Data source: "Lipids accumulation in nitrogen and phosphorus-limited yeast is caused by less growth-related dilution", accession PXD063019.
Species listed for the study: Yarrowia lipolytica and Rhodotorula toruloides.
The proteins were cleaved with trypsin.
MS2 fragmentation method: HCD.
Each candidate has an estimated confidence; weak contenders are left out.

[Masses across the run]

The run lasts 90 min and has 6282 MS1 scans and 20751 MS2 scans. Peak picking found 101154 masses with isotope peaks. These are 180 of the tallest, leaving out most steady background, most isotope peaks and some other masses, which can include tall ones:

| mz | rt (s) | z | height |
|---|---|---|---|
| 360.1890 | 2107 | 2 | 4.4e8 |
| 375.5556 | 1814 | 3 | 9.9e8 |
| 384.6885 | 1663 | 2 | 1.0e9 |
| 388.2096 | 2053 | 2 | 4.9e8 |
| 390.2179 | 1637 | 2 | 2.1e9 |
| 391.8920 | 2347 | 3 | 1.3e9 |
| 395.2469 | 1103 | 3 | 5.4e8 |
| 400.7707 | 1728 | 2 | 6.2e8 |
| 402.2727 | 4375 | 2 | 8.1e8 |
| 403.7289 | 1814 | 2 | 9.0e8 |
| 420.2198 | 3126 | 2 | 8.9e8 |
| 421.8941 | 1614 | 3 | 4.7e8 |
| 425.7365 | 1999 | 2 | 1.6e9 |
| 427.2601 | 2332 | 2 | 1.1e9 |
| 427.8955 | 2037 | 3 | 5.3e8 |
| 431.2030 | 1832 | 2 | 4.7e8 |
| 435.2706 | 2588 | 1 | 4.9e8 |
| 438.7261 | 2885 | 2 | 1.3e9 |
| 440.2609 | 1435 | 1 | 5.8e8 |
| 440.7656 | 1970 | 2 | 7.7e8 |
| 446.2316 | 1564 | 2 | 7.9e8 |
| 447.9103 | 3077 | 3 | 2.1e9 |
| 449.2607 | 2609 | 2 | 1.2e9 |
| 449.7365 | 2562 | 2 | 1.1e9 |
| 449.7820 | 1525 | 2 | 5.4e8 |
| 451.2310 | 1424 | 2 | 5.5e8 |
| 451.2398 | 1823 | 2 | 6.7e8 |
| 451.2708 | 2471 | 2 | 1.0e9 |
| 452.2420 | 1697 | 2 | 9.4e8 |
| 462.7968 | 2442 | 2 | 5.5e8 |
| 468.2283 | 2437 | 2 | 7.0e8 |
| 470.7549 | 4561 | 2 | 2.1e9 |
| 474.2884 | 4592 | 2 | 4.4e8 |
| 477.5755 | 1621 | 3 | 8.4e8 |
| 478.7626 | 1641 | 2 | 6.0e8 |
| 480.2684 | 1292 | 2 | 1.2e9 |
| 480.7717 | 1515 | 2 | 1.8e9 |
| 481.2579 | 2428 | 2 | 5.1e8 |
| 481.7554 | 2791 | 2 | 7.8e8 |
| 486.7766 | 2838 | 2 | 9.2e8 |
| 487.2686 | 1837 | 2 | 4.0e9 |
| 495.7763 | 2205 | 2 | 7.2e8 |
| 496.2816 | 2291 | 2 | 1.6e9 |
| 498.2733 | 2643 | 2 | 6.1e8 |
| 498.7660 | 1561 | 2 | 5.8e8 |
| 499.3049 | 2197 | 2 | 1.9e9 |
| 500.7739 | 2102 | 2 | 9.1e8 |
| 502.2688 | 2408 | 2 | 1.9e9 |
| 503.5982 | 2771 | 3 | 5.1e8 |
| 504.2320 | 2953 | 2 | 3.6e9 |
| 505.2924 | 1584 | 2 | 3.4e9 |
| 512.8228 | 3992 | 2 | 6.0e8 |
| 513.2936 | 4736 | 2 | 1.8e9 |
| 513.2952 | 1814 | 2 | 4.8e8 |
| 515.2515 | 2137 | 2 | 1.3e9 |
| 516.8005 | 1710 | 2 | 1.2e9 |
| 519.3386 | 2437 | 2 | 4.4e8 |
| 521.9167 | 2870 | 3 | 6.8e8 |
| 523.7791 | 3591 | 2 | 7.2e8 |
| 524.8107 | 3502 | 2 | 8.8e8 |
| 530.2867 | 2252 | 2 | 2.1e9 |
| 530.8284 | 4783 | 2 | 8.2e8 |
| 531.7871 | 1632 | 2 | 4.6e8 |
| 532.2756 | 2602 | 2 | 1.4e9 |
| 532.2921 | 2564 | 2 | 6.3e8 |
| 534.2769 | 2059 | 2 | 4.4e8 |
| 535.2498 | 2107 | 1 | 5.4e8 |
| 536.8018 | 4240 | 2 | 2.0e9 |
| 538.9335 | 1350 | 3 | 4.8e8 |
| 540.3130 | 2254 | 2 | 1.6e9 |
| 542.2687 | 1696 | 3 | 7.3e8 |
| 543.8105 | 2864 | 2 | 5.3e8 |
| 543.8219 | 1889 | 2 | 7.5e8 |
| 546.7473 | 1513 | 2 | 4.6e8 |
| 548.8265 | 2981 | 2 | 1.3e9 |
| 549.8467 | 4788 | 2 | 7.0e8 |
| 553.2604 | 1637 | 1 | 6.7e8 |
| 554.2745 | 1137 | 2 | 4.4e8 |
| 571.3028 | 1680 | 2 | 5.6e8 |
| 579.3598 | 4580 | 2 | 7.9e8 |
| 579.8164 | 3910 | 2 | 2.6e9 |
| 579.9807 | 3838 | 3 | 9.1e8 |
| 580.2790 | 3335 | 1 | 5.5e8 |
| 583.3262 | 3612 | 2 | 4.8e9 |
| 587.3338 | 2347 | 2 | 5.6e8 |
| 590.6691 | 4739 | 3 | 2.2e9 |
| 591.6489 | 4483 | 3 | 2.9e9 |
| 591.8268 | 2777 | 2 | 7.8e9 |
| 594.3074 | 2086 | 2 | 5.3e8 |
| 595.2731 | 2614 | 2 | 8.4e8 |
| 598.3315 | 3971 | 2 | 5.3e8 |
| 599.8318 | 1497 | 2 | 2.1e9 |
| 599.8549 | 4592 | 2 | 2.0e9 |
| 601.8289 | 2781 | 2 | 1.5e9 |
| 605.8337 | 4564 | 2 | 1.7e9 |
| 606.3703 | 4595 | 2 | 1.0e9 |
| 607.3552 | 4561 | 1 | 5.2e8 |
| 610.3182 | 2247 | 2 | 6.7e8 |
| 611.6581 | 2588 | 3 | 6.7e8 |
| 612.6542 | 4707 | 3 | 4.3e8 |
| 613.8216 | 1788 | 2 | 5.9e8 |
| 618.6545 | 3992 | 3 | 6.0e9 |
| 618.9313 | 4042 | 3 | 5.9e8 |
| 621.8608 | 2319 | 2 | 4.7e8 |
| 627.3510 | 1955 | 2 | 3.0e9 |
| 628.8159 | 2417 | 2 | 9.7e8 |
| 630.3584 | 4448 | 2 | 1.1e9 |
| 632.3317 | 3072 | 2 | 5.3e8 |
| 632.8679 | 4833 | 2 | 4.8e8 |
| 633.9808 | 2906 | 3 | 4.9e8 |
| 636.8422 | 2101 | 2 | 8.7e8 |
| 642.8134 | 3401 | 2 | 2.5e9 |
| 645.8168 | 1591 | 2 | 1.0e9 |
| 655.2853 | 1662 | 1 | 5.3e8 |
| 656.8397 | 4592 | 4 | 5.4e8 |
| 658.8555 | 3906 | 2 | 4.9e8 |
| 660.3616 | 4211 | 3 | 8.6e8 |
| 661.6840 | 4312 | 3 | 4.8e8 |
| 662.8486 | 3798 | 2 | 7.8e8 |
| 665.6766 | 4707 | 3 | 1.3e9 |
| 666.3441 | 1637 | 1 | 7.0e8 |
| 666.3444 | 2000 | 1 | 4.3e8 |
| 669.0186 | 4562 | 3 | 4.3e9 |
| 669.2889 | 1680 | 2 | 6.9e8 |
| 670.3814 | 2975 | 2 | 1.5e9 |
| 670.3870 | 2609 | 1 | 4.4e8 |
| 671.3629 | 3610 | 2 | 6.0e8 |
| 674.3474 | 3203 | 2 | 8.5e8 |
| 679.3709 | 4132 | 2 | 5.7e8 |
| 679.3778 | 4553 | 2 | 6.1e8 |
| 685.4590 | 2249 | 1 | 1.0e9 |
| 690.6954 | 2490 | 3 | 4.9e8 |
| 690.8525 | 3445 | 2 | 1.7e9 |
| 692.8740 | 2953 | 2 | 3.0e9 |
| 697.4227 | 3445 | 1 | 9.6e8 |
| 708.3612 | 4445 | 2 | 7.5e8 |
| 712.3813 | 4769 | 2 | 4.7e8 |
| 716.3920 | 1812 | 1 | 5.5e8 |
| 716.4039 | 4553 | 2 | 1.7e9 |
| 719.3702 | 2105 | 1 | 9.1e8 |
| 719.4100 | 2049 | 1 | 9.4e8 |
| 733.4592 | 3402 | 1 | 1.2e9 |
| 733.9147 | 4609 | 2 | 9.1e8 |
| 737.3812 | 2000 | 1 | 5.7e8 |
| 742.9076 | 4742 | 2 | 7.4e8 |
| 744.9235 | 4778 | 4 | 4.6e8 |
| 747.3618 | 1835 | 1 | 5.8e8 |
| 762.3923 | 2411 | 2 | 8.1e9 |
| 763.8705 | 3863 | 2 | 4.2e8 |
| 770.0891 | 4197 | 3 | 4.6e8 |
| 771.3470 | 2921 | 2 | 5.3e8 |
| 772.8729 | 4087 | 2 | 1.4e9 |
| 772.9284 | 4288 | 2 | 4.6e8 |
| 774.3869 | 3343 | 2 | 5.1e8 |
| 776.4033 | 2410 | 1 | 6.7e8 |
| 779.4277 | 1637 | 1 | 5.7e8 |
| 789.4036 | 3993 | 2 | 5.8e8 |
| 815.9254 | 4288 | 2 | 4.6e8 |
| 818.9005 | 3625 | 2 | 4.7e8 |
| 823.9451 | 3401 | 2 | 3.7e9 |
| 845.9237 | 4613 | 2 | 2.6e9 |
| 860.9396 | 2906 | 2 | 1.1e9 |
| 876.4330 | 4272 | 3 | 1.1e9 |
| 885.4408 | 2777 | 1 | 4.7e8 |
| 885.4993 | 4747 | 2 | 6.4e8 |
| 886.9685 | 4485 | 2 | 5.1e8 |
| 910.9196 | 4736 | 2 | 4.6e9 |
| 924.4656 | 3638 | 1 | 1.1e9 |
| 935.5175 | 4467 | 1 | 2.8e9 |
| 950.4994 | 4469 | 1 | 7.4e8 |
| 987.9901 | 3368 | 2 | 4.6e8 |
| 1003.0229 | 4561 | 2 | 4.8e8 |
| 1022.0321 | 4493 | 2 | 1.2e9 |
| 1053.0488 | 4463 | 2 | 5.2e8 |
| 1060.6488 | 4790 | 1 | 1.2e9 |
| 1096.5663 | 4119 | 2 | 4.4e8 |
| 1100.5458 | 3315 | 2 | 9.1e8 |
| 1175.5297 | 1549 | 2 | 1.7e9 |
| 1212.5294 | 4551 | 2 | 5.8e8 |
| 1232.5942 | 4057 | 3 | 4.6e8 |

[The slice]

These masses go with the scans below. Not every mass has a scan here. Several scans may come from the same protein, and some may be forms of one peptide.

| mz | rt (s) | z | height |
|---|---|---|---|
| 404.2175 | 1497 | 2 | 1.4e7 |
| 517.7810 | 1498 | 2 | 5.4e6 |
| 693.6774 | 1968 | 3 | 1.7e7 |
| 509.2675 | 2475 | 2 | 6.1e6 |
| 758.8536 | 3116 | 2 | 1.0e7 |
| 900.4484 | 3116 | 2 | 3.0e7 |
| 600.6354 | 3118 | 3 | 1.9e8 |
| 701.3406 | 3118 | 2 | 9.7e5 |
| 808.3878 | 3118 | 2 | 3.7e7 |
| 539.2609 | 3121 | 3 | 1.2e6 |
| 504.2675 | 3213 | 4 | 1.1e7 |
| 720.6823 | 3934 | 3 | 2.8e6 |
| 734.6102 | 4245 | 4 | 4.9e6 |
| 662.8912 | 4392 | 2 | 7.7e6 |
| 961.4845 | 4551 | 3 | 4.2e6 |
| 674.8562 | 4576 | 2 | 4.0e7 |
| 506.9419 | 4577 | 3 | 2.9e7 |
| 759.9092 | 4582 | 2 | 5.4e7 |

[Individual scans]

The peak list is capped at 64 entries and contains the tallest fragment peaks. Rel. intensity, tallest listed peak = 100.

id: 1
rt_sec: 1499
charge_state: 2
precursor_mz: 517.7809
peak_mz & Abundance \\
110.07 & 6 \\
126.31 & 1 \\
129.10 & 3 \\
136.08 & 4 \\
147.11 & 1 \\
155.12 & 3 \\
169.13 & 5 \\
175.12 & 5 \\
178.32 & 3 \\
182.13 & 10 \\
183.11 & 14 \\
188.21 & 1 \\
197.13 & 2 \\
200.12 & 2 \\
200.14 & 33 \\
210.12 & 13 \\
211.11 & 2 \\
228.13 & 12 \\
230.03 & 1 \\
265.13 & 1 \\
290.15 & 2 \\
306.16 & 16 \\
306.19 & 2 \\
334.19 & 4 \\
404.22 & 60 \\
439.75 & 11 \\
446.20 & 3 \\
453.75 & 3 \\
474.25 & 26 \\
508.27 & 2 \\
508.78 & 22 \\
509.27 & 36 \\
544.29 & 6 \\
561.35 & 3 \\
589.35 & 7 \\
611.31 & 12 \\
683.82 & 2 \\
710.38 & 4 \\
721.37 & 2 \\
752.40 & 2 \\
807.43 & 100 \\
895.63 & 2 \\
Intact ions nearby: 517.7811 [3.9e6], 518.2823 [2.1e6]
Peak identities: y1 +R 175.12, y2 +M 306.16, y4 +PA 474.25, y5 +H 611.31, y6 +V 710.38, y7 +P 807.43, y7^2 404.22, y8^2 +V 453.75, b2 +QV 228.13, b2-H2O 210.12, b2-NH3 211.11, b5-NH3 544.29, a2 200.14, precursor-H2O^2 508.78, precursor-NH3^2 509.27, internal VP-CO 169.13, internal VP 197.13, internal PVH 334.19, imm(H) 110.07
Proposed peptide: QVPVHPAMR
ID confidence: almost certain

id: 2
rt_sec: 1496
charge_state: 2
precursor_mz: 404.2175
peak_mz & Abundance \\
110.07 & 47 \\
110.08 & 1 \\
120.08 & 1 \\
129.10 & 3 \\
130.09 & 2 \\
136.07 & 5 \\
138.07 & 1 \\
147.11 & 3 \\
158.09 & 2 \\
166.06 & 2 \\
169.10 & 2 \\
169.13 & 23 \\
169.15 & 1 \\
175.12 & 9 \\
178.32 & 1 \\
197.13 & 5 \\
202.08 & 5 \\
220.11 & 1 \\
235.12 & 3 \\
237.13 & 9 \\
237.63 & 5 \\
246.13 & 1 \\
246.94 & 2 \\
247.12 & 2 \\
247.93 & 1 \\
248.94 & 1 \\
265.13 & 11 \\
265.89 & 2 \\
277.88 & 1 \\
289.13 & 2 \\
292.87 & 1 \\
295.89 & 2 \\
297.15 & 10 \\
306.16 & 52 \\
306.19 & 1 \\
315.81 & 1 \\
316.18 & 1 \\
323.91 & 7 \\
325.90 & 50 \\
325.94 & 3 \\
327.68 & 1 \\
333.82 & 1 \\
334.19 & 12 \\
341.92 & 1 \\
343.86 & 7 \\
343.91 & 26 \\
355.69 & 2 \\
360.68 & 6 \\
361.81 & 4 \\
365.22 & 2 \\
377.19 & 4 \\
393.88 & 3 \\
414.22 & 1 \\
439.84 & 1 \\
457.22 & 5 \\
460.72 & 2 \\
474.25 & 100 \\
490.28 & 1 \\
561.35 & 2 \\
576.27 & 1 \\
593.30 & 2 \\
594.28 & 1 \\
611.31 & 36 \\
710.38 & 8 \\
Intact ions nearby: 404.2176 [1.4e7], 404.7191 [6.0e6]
Against scan 1, this peptide measures about 227.13 Da lighter. The two peak together, so the shorter may have broken off the longer in the ion source. The peaks in common include that scan's y1, y2, y4, y5 and y6.
Peak identities: y1 +R 175.12, y2 +M 306.16, y3 +A 377.19, y4 +P 474.25, y4^2 237.63, y5 +H 611.31, y6 +V 710.38, y6^2 355.69, b2 +PV 197.13, b3 +H 334.19, y1-NH3 158.09, y2-NH3 289.13, y4-NH3 457.22, y5-NH3 594.28, b3-H2O 316.18, a2 169.13, a3 306.19, internal PA 169.10, internal HP 235.12, internal VH 237.13, imm(H) 110.07
Proposed peptide: PVHPAMR
ID confidence: almost certain

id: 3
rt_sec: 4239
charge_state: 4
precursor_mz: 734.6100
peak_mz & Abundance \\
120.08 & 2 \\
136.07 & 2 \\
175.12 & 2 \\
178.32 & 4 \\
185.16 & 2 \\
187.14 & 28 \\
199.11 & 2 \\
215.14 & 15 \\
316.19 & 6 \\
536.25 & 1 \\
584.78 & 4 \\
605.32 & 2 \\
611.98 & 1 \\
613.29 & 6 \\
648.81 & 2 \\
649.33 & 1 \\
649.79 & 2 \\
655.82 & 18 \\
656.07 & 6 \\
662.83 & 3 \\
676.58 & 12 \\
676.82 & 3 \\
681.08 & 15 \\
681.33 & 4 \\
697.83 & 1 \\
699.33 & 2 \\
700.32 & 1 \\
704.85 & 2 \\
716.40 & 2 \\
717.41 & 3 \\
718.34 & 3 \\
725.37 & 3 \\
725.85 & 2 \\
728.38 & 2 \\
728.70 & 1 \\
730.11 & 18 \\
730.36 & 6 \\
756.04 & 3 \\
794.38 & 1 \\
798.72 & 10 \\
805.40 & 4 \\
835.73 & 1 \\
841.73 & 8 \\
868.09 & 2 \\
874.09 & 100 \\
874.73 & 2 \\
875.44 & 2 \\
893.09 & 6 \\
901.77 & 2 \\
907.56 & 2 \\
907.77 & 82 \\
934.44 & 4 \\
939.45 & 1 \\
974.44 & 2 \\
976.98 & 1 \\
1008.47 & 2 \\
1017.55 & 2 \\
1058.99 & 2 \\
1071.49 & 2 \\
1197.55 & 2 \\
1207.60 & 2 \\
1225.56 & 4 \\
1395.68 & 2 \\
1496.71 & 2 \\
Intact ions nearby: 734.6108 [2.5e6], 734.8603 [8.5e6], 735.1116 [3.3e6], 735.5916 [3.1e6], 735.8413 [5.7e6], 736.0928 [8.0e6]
Peak identities: y1 +R 175.12, y4 +FPW 605.32, y6 +AE 805.40, y7 +E 934.44, y8 +H 1071.49, y8^2 536.25, y9^2 +P 584.78, y10 +G 1225.56, y10^2 613.29, y11^2 +V 662.83, y18^3 718.34, y19^3 +L 756.04, y20^3 +Q 798.72, y21^3 +E 841.73, y22^3 +P 874.09, y22^4 655.82, y23^3 +T 907.77, y23^4 681.08, b2 +TL 215.14, b3 +T 316.19, b16-H2O^2 875.44, a2 187.14, precursor-H2O^4 730.11, precursor-NH3^4 730.36, internal TP 199.11, imm(F) 120.08, y22^4 isotope 656.07, y23^4 isotope 681.33
Proposed peptide: TLTPEQLAERDEEVVGPHEAEFPWR
ID confidence: almost certain

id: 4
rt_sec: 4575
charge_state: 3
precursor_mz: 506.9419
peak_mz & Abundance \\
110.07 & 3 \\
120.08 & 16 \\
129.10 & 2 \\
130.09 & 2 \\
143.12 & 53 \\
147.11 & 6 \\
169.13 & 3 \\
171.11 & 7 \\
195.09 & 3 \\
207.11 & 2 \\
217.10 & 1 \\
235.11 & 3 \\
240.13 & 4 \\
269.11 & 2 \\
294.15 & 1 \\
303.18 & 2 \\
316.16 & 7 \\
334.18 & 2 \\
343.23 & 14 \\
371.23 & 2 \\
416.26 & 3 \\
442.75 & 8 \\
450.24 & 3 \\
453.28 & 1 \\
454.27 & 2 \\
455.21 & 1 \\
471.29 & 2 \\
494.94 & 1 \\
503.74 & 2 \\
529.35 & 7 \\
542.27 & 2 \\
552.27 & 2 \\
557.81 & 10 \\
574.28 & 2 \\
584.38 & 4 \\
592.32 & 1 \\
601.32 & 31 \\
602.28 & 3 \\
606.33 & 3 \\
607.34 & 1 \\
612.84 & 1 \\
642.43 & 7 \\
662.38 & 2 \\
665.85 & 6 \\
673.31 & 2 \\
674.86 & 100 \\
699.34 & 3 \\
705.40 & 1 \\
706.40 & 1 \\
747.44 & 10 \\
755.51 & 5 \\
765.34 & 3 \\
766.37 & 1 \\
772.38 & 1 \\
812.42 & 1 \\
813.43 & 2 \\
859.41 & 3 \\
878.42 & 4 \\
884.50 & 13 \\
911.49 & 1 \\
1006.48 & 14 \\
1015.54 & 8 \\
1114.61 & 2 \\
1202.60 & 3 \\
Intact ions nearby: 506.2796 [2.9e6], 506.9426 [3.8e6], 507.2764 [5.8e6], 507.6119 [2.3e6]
Peak identities: y1 +K 147.11, y3 +PV 343.23, y4 +Q 471.29, y5 +L 584.38, y6 +Y 747.44, y7 +H 884.50, y7^2 442.75, y8 +M 1015.54, y9 +V 1114.61, y9^2 557.81, y10^2 +S 601.32, y11^2 +F 674.86, y11^3 450.24, b2 +GI 171.11, b7 772.38, y1-H2O 129.10, y1-NH3 130.09, y4-H2O 453.28, y4-NH3 454.27, y10-H2O^2 592.32, y11-H2O^2 665.85, a2 143.12, internal FS-CO 207.11, internal FS-H2O 217.10, internal FS 235.11, internal MH 269.11, internal FSV-H2O 316.16, internal FSV 334.18, internal SVMH 455.21, internal HYLQ 542.27, imm(H) 110.07, imm(F) 120.08
Proposed peptide: GIFSVMHYLQPVK
ID confidence: almost certain

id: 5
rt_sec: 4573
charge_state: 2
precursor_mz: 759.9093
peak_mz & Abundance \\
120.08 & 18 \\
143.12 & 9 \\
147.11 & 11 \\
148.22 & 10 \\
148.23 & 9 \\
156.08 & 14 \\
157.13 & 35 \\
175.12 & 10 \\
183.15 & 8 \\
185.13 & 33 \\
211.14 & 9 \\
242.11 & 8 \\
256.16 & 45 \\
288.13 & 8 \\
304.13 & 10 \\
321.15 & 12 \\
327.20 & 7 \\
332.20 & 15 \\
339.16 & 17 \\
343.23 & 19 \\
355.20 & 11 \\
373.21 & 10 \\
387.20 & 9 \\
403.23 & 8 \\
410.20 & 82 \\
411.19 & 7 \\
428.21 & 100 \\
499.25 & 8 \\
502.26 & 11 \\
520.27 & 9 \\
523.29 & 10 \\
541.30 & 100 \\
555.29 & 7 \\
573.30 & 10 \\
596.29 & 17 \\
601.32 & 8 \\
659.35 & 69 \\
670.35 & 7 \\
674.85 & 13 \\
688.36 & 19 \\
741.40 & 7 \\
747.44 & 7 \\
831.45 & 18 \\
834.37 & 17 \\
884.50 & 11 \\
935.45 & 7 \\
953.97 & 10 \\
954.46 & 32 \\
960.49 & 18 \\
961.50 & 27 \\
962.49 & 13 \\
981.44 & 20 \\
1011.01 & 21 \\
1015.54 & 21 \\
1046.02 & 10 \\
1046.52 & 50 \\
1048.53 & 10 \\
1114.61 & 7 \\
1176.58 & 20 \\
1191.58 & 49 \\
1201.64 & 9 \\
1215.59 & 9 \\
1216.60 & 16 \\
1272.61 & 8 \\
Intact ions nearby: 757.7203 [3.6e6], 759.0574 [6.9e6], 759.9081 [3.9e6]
Same neutral mass as scan 4, at another charge and at about the same time. Recurring here: that scan's y1, y3, y6, y7, y8, y9, y10^2 and y11^2.
Peak identities: y1 +K 147.11, y3 +PV 343.23, y6 +YLQ 747.44, y7 +H 884.50, y8 +M 1015.54, y9 +V 1114.61, y10 +S 1201.64, y10^2 601.32, y11^2 +F 674.85, b8 935.45, b9 +L 1048.53, b10 +Q 1176.58, b4-H2O 387.20, a2 143.12, imm(F) 120.08
Proposed peptide: GIFSVMHYLQPVK
ID confidence: highly likely
Likely also present: ALAAPLFGGEEWTR [z=2] - y1 175.12, b2 185.13, b3 256.16, b4 327.20, y7 834.37, y8 981.44, y10 1191.58

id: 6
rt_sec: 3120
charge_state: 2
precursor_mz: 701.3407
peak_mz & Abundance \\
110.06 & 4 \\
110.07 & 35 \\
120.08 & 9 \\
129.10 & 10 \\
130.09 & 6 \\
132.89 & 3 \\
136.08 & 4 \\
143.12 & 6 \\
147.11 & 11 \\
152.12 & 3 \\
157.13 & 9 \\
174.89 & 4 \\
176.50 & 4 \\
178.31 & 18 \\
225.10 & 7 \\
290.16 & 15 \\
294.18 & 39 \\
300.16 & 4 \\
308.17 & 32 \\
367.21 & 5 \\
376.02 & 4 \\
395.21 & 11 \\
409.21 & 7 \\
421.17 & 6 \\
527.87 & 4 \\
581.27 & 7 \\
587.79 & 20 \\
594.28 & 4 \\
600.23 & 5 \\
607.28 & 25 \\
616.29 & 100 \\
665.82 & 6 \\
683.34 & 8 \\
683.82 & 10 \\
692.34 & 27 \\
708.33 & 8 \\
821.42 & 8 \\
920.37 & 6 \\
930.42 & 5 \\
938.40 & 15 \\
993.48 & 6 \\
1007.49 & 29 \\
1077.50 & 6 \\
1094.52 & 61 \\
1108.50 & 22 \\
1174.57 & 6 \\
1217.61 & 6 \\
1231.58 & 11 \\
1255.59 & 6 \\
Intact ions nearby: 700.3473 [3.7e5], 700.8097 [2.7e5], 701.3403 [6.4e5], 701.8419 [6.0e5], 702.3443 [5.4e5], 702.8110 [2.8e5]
Peak identities: y1 +K 147.11, y2 +F 294.18, y3 +D 409.21, y6 +NNA 708.33, y7 +L 821.42, y9 +GE 1007.49, y10 +S 1094.52, y11 +H 1231.58, y11^2 616.29, y12^2 +V 665.82, b3 +AVH 308.17, b4 +S 395.21, b6 +GE 581.27, b10 993.48, b11 +D 1108.50, b12 +F 1255.59, y1-H2O 129.10, y1-NH3 130.09, y10-NH3 1077.50, y11-H2O^2 607.28, b3-H2O 290.16, a2 143.12, precursor-H2O^2 692.34, internal HS 225.10, internal GEL 300.16, imm(H) 110.07, imm(F) 120.08
Proposed peptide: AVHSGELNNADFK
ID confidence: almost certain

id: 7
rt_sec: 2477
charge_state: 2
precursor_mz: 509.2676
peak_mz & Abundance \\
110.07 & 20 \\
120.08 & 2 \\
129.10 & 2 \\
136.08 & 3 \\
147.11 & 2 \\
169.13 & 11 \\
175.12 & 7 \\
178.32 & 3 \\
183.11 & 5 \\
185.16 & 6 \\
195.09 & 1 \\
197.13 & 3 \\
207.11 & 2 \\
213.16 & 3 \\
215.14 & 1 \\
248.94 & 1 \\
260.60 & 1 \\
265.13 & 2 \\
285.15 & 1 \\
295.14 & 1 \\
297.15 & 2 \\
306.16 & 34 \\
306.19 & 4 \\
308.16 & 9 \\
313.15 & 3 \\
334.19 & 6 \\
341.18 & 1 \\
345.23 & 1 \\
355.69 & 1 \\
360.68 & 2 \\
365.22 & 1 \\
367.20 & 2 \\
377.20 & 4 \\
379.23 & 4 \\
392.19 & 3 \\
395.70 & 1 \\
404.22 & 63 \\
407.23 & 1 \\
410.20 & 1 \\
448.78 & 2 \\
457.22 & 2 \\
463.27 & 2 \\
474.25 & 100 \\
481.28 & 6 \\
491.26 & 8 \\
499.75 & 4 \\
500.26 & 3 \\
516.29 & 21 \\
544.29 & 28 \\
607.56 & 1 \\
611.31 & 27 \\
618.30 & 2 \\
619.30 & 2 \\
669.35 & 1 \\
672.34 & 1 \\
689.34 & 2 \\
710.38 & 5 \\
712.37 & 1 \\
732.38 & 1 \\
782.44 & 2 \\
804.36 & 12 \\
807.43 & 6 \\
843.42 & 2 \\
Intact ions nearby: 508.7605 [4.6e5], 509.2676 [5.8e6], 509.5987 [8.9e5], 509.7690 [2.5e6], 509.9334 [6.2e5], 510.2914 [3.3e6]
Relative to scan 1, the neutral mass is about 17.03 Da lighter. Shared peaks include that scan's y1, y2, y4, y5, y6, y7 and y7^2.
Peak identities: y1 +R 175.12, y2 +M 306.16, y3 +A 377.20, y4 +P 474.25, y5 +H 611.31, y6 +V 710.38, y6^2 355.69, y7 +P 807.43, y7^2 404.22, b3 +(pyro)-QVP 308.16, b4 +V 407.23, b5 +H 544.29, b7 +PA 712.37, b8 +M 843.42, y4-NH3 457.22, y7-NH3^2 395.70, a2 183.11, a4 379.23, a5 516.29, precursor-H2O^2 500.26, internal VP-CO 169.13, internal VP 197.13, internal PVH 334.19, imm(H) 110.07
Proposed peptide: (pyro)-QVPVHPAMR
ID confidence: almost certain

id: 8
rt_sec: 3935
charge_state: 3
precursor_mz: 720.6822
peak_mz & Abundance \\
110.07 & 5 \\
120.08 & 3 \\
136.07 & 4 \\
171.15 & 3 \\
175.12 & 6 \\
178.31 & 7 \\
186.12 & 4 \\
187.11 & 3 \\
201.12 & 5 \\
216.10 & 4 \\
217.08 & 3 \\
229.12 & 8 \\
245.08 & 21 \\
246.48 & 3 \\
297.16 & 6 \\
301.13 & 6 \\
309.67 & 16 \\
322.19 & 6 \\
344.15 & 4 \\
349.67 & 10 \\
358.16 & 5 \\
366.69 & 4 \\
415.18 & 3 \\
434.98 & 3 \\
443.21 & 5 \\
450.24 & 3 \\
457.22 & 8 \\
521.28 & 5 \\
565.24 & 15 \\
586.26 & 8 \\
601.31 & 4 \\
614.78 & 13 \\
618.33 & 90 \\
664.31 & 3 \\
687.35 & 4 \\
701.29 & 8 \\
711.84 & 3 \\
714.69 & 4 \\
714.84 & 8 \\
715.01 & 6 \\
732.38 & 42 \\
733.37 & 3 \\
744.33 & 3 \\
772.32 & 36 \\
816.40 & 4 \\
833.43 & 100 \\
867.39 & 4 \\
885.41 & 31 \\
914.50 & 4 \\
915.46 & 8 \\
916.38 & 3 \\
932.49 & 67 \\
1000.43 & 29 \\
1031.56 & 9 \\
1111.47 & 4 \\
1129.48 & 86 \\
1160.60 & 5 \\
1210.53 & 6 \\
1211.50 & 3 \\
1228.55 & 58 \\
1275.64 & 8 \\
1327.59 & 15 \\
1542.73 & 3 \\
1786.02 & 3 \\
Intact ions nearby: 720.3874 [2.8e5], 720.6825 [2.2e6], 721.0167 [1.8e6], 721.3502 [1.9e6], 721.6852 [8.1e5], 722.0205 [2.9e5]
Peak identities: y1 +R 175.12, y2 +F 322.19, y3 +Q 450.24, y4 +A 521.28, y5 +P 618.33, y5^2 309.67, y6 +N 732.38, y7 +T 833.43, y8 +V 932.49, y9 +V 1031.56, y10 +E 1160.60, y11 +D 1275.64, b2 +HY 301.13, b4 +GV 457.22, b5 +E 586.26, b6 +N(deam) 701.29, b7 +A 772.32, b8 +I 885.41, b8^2 443.21, b9 +D 1000.43, b10 +E 1129.48, b10^2 565.24, b11 +V 1228.55, b11^2 614.78, b12^2 +V 664.31, b13^2 +T 714.84, y5-NH3 601.31, y7-NH3 816.40, y8-NH3 915.46, b8-H2O 867.39, b10-H2O 1111.47, b11-H2O 1210.53, a7 744.33, precursor-NH3^3 715.01, internal VT 201.12, internal TN 216.10, internal EN(deam)-CO 217.08, internal VE 229.12, internal EN(deam) 245.08, internal PAQ 297.16, internal VEN(deam) 344.15, internal IDE 358.16, internal VEN(deam)A 415.18, imm(H) 110.07, imm(F) 120.08, imm(Y) 136.07
Proposed peptide: HYGVEN(deam)AIDEVVTNPAQFR
ID confidence: almost certain

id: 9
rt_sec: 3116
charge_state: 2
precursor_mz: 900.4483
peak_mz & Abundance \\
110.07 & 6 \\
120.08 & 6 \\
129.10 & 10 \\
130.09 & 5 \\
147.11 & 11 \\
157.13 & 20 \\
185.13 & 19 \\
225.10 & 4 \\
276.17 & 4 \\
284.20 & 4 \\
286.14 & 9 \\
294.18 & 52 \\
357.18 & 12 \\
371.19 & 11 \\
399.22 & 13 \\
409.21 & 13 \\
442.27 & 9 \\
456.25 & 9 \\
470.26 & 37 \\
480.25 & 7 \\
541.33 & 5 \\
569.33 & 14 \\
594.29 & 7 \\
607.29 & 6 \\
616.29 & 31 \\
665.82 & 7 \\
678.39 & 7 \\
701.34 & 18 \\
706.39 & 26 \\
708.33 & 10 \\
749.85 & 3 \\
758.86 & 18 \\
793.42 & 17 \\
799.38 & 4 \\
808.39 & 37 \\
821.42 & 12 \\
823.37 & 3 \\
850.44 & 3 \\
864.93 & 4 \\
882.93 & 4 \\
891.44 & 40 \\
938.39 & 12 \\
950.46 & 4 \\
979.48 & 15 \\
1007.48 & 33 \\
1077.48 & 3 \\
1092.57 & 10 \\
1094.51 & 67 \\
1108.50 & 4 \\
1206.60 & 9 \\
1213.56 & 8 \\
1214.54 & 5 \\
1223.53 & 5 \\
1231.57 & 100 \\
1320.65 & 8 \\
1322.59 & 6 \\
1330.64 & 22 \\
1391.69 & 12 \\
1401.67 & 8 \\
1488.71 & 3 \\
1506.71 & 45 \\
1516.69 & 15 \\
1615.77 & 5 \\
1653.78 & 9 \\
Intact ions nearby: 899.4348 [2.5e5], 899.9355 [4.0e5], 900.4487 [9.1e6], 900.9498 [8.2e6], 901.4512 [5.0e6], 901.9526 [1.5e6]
Against scan 6, this peptide measures about 398.22 Da heavier. Recurring here: scan 6's y3, y6, y7, y9, y10, y11, y11^2 and y12^2. Shifted by that mass: scan 6's b3 to 706.39 (b7 here), b4 to 793.42 (b8 here), b6 to 979.48 (b10 here), b10 to 1391.69 (b14 here), b11 to 1506.71 (b15 here).
Peak identities: y1 +K 147.11, y2 +F 294.18, y3 +D 409.21, y4 +A 480.25, y5 +N 594.29, y6 +N 708.33, y7 +L 821.42, y8 +E 950.46, y9 +G 1007.48, y10 +S 1094.51, y11 +H 1231.57, y11^2 616.29, y12 +V 1330.64, y12^2 665.82, y13 +A 1401.67, y13^2 701.34, y14 +D 1516.69, y14^2 758.86, y15 +V 1615.77, y15^2 808.39, y16^2 +I 864.93, b2 +AI 185.13, b3 +V 284.20, b4 +D 399.22, b5 +A 470.26, b6 +V 569.33, b7 +H 706.39, b8 +S 793.42, b9 +G 850.44, b10 +E 979.48, b11 +L 1092.57, b12 +N 1206.60, b13 +N 1320.65, b14 +A 1391.69, b15 +D 1506.71, b16 +F 1653.78, y1-H2O 129.10, y1-NH3 130.09, y2-H2O 276.17, y10-NH3 1077.48, y11-H2O 1213.56, y11-NH3 1214.54, y11-H2O^2 607.29, y14-H2O^2 749.85, y15-H2O^2 799.38, b15-H2O 1488.71, a2 157.13, a5 442.27, a6 541.33, a7 678.39, precursor-H2O^2 891.44, internal HS 225.10, internal VDA 286.14, internal ELN 357.18, imm(H) 110.07, imm(F) 120.08
Proposed peptide: AIVDAVHSGELNNADFK
ID confidence: almost certain

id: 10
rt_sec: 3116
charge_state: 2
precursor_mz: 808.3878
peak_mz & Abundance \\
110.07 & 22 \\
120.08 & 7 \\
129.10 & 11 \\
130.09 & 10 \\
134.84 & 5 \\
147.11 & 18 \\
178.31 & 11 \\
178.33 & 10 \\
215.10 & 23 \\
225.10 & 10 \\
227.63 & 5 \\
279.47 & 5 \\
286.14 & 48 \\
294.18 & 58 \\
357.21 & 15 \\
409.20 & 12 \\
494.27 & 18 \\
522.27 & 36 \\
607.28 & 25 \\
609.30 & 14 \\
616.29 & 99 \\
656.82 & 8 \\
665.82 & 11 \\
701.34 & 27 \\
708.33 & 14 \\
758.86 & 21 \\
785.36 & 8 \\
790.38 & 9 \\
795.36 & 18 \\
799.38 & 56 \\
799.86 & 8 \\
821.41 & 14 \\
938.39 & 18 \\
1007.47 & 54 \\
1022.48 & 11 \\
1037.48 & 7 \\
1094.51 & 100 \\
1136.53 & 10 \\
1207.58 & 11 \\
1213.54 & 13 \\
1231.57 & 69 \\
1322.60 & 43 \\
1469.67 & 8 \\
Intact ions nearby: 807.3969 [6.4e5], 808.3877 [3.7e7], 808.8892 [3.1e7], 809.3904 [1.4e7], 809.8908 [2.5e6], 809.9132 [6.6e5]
Compared with scan 9, the neutral mass is about 184.12 Da lighter. Recurring here: scan 9's y7, y9, y10, y11, y11^2, y12^2, y13^2 and y14^2. Shifted by that mass: scan 9's b4 to 215.10 (b2 here), b5 to 286.14 (b3 here), b7 to 522.27 (b5 here), b8 to 609.30 (b6 here), b10 to 795.36 (b8 here).
Peak identities: y1 +K 147.11, y2 +F 294.18, y3 +D 409.20, y6 +NNA 708.33, y7 +L 821.41, y9 +GE 1007.47, y10 +S 1094.51, y11 +H 1231.57, y11^2 616.29, y12^2 +V 665.82, y13^2 +A 701.34, y14^2 +D 758.86, b2 +VD 215.10, b3 +A 286.14, b5 +VH 522.27, b6 +S 609.30, b8 +GE 795.36, b10 +LN 1022.48, b11 +N 1136.53, b12 +A 1207.58, b13 +D 1322.60, b14 +F 1469.67, y1-H2O 129.10, y1-NH3 130.09, y11-H2O 1213.54, y11-H2O^2 607.28, y12-H2O^2 656.82, a5 494.27, precursor-H2O^2 799.38, precursor-NH3^2 799.86, internal HS 225.10, imm(H) 110.07, imm(F) 120.08
Proposed peptide: VDAVHSGELNNADFK
ID confidence: almost certain

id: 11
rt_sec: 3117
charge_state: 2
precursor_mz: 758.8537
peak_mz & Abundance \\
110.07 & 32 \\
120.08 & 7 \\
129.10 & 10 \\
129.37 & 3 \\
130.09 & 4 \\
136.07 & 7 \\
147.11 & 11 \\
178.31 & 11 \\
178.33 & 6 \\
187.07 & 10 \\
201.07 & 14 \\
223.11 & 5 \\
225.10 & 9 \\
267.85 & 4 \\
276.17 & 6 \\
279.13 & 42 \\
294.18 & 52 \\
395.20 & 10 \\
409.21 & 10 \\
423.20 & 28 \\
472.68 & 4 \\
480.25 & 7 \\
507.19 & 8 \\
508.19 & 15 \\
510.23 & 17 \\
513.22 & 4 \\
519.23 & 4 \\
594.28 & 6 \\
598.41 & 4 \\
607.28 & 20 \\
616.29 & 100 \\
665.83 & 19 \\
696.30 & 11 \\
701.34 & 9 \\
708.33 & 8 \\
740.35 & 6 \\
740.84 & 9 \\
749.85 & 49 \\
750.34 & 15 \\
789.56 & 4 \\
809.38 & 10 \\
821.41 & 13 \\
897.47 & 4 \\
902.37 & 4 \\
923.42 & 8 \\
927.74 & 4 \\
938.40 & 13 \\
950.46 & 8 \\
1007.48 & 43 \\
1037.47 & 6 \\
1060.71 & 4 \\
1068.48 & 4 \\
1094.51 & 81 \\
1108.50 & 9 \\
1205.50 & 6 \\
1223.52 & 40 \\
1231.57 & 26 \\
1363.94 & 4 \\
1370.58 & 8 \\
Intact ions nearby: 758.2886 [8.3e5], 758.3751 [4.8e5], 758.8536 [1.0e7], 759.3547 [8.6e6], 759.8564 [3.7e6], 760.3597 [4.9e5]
Relative to scan 10, the neutral mass is about 99.07 Da lighter. Shared peaks include that scan's y6, y7, y9, y10, y11, y11^2, y12^2 and y13^2. Moved by the same mass: scan 10's b3 to 187.07 (b2 here), b5 to 423.20 (b4 here), b6 to 510.23 (b5 here), b8 to 696.30 (b7 here), b10 to 923.42 (b9 here).
Peak identities: y1 +K 147.11, y2 +F 294.18, y3 +D 409.21, y4 +A 480.25, y5 +N 594.28, y6 +N 708.33, y7 +L 821.41, y8 +E 950.46, y9 +G 1007.48, y10 +S 1094.51, y11 +H 1231.57, y11^2 616.29, y12^2 +V 665.83, y13^2 +A 701.34, b2 +DA 187.07, b4 +VH 423.20, b5 +S 510.23, b7 +GE 696.30, b8 +L 809.38, b9 +N 923.42, b10 +N 1037.47, b10^2 519.23, b11 +A 1108.50, b12 +D 1223.52, b13 +F 1370.58, y1-H2O 129.10, y1-NH3 130.09, y2-H2O 276.17, y11-H2O^2 607.28, b12-H2O 1205.50, a4 395.20, precursor-H2O^2 749.85, precursor-NH3^2 750.34, internal HS 225.10, imm(H) 110.07, imm(F) 120.08
Proposed peptide: DAVHSGELNNADFK
ID confidence: almost certain

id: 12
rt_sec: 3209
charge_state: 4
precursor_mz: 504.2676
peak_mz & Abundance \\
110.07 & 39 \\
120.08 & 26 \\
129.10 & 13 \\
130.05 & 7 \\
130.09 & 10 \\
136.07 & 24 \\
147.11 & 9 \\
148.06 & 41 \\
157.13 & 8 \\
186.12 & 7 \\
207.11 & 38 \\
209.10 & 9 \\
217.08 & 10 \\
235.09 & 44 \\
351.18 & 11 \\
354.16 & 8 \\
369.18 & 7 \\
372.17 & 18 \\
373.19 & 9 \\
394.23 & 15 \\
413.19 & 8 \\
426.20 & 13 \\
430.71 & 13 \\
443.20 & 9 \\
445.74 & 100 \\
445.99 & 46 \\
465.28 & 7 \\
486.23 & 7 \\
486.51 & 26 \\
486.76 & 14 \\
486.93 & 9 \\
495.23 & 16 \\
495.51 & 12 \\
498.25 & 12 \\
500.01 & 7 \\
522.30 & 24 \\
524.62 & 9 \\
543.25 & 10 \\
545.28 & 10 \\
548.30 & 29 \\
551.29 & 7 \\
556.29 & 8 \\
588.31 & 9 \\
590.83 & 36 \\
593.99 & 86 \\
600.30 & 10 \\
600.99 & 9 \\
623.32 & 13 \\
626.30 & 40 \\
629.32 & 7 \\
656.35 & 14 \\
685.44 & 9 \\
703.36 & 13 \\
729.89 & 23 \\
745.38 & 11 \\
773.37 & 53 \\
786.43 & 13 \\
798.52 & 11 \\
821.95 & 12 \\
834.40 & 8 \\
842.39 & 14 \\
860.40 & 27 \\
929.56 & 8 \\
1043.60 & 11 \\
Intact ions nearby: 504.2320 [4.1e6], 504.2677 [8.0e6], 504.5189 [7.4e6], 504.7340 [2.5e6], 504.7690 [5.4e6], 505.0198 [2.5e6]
Peak identities: y1 +K 147.11, y6 685.44, y7 +L 798.52, y8 +M 929.56, y8^2 465.28, y9 +N 1043.60, y9^2 522.30, y10^2 +H 590.83, y10^3 394.23, y11^2 +M 656.35, y12^2 +F 729.89, y12^3 486.93, y13^2 +L 786.43, y13^3 524.62, y14^2 +A 821.95, y14^3 548.30, y15^3 +H 593.99, y15^4 445.74, y16^4 +Y 486.51, b3 +AYH 372.17, b4 +A 443.20, b5 +L 556.29, b6 +F 703.36, b7 +M 834.40, b8^2 +H 486.23, b9^2 +N 543.25, b16^3 623.32, y1-H2O 129.10, y1-NH3 130.09, b3-H2O 354.16, a2 207.11, precursor-NH3^4 500.01, internal HA 209.10, imm(H) 110.07, imm(F) 120.08, imm(Y) 136.07, y15^4 isotope 445.99, y16^4 isotope 486.76
Proposed peptide: AYHALFMHNMLIRPTAK
ID confidence: almost certain
Likely also present: NVHFQFSE [z=2] - y1 148.06, y2 235.09, b3 351.18, b4 498.25, b5 626.30, b6 773.37, b7 860.40

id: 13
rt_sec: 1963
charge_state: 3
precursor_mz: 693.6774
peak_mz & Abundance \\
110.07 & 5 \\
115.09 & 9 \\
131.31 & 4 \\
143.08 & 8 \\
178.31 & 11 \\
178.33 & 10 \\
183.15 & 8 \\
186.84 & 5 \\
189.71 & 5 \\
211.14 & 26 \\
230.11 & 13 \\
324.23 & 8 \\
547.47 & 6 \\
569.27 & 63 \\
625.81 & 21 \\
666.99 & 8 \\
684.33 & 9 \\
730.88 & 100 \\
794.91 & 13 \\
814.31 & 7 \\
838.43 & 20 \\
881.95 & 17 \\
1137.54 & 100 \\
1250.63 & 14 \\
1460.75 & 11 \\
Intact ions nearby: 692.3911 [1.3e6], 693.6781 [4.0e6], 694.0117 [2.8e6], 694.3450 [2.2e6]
Peak identities: y13 1137.54, y13^2 569.27, y14^2 +L 625.81, y16 +PL 1460.75, y16^2 730.88, y18^2 +GA 794.91, y19^2 +S 838.43, y20^2 +S 881.95, b2 +AA 143.08, b3 +S 230.11, a2 115.09, internal PL-CO 183.15, internal PL 211.14, internal PLL 324.23, imm(H) 110.07
Proposed peptide: AASSSSGAPLLPNGSNAHGAAGGK
ID confidence: highly likely

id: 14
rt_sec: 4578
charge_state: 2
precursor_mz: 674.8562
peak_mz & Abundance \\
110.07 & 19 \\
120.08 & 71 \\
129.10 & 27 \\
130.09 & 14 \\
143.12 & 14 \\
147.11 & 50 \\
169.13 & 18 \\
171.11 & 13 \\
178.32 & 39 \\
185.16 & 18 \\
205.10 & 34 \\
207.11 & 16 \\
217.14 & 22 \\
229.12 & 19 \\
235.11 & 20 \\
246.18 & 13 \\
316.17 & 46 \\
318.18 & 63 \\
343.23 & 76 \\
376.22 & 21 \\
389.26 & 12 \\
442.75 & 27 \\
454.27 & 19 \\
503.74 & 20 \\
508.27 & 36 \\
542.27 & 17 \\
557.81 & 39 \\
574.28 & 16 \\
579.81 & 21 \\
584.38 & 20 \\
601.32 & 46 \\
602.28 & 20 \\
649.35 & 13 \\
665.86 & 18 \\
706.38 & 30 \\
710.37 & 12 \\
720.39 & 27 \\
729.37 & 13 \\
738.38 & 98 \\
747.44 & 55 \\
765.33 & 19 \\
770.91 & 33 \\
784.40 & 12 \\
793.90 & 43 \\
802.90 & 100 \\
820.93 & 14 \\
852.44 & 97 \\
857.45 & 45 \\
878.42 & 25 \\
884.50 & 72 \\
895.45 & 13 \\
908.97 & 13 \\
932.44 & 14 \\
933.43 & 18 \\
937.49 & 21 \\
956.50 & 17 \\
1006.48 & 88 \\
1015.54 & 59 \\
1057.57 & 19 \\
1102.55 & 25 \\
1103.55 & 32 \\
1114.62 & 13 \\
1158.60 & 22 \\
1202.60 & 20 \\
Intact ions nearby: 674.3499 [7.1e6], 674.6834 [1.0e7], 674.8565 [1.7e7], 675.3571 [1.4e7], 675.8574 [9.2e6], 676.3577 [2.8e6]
Compared with scan 4, this peptide measures about 170.11 Da lighter. The two peak together, so the shorter may have broken off the longer in the ion source. Recurring here: that scan's y5, y6, y7, y7^2, y8, y9, y9^2 and y10^2. Shifted by that mass: that scan's b7 to 602.28 (b5 here).
Peak identities: y1 +K 147.11, y2 +V 246.18, y3 +P 343.23, y5 +LQ 584.38, y6 +Y 747.44, y7 +H 884.50, y7^2 442.75, y8 +M 1015.54, y8^2 508.27, y9 +V 1114.62, y9^2 557.81, y10^2 +S 601.32, b2 +FS 235.11, b5 +VMH 602.28, b6 +Y 765.33, b7 +L 878.42, b8 +Q 1006.48, b8^2 503.74, b9 +P 1103.55, b10 +V 1202.60, y1-H2O 129.10, y1-NH3 130.09, y4-NH3 454.27, b3-H2O 316.17, a2 207.11, a5 574.28, precursor-H2O^2 665.86, internal HYLQ 542.27, imm(H) 110.07, imm(F) 120.08
Proposed peptide: FSVMHYLQPVK
ID confidence: almost certain

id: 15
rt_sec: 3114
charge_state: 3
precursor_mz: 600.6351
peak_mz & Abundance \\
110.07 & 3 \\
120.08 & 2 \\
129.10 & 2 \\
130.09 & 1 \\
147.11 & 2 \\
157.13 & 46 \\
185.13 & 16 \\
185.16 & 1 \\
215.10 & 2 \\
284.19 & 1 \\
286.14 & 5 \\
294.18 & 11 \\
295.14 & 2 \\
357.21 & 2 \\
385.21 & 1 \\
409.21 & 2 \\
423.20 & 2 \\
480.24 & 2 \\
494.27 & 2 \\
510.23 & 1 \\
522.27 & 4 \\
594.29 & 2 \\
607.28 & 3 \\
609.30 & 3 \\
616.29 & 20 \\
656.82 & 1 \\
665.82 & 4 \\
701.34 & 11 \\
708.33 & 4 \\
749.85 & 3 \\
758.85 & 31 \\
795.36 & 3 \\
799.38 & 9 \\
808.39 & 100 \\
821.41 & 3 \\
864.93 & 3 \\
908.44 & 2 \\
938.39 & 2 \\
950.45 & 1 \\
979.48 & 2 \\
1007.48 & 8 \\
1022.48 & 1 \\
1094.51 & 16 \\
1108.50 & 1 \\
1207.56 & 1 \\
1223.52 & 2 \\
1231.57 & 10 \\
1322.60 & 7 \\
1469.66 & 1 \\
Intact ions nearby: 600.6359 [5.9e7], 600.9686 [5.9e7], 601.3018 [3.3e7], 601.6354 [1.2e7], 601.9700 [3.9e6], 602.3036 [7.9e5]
The same neutral mass as scan 9, at another charge and at about the same time. Recurring here: scan 9's y10, y11, y11^2, y12^2, y13^2, y14^2, y15^2 and y16^2.
Peak identities: y1 +K 147.11, y2 +F 294.18, y3 +D 409.21, y4 +A 480.24, y5 +N 594.29, y6 +N 708.33, y7 +L 821.41, y8 +E 950.45, y9 +G 1007.48, y10 +S 1094.51, y11 +H 1231.57, y11^2 616.29, y12^2 +V 665.82, y13^2 +A 701.34, y14^2 +D 758.85, y15^2 +V 808.39, y16^2 +I 864.93, b2 +AI 185.13, b3 +V 284.19, b10 979.48, y1-H2O 129.10, y1-NH3 130.09, y11-H2O^2 607.28, y12-H2O^2 656.82, y14-H2O^2 749.85, y15-H2O^2 799.38, a2 157.13, internal VD 215.10, internal VDA 286.14, internal VDAV 385.21, internal DAVH 423.20, imm(H) 110.07, imm(F) 120.08
Proposed peptide: AIVDAVHSGELNNADFK
ID confidence: almost certain

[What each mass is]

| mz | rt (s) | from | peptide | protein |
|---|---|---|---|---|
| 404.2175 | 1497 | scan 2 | PVHPAMR | Phosphatase PHOSPHO-type (A0A2T0AEN9) |
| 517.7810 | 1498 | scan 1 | QVPVHPAMR | Phosphatase PHOSPHO-type (A0A2T0AEN9) |
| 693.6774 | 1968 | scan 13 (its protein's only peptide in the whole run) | AASSSSGAPLLPNGSNAHGAAGGK | BY PROTMAP: gi|647399930|emb|CDR44914.1| RHTO0S10e03114g2_1 [Rhodosporidium toruloides] (A0A0K3CCK3) (rests on one peptide) |
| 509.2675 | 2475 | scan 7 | (pyro)-QVPVHPAMR | Phosphatase PHOSPHO-type (A0A2T0AEN9) |
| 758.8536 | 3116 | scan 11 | DAVHSGELNNADFK | Phosphoenolpyruvate carboxykinase (ATP) (A0A2S9ZY59) |
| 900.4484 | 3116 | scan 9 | AIVDAVHSGELNNADFK | Phosphoenolpyruvate carboxykinase (ATP) (A0A2S9ZY59) |
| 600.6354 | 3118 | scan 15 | AIVDAVHSGELNNADFK | Phosphoenolpyruvate carboxykinase (ATP) (A0A2S9ZY59) |
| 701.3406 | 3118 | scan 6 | AVHSGELNNADFK | Phosphoenolpyruvate carboxykinase (ATP) (A0A2S9ZY59) |
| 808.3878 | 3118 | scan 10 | VDAVHSGELNNADFK | Phosphoenolpyruvate carboxykinase (ATP) (A0A2S9ZY59) |
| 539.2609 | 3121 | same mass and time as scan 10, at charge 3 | VDAVHSGELNNADFK | Phosphoenolpyruvate carboxykinase (ATP) (A0A2S9ZY59) |
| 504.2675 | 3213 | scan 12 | AYHALFMHNMLIRPTAK | Phosphoenolpyruvate carboxykinase (ATP) (A0A2S9ZY59) |
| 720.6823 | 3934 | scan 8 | HYGVEN(deam)AIDEVVTNPAQFR | Phosphatase PHOSPHO-type (A0A2T0AEN9) |
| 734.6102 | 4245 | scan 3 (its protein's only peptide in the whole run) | TLTPEQLAERDEEVVGPHEAEFPWR | BY PROTMAP: gi|472581323|gb|EMS19067.1| Set and Cytidine deaminase-like domain containing protein [Rhodosporidium toruloides NP11] gi|647399877|emb|CDR44858.1| RHTO0S10e01926g1_1 [Rhodosporidium to... (A0A0K3CG34) (rests on one peptide) |
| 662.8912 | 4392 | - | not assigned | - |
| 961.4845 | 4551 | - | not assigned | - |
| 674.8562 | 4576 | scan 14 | FSVMHYLQPVK | Phosphoenolpyruvate carboxykinase (ATP) (A0A2S9ZY59) |
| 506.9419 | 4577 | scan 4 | GIFSVMHYLQPVK | Phosphoenolpyruvate carboxykinase (ATP) (A0A2S9ZY59) |
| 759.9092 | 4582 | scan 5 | GIFSVMHYLQPVK | Phosphoenolpyruvate carboxykinase (ATP) (A0A2S9ZY59) |

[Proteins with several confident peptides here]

- Scans 1, 2, 7 and 8: 3 peptides of Phosphatase PHOSPHO-type (AAT19DRAFT_13492, A0A2T0AEN9). These scans cover residues 75-83 and 116-134 of its 250 residues.
- Scans 4, 5, 6, 9, 10, 11, 12, 14 and 15: 7 peptides of Phosphoenolpyruvate carboxykinase (ATP) (AAT19DRAFT_10841, A0A2S9ZY59). These scans cover residues 259-275, 331-343 and 580-596 of its 662 residues.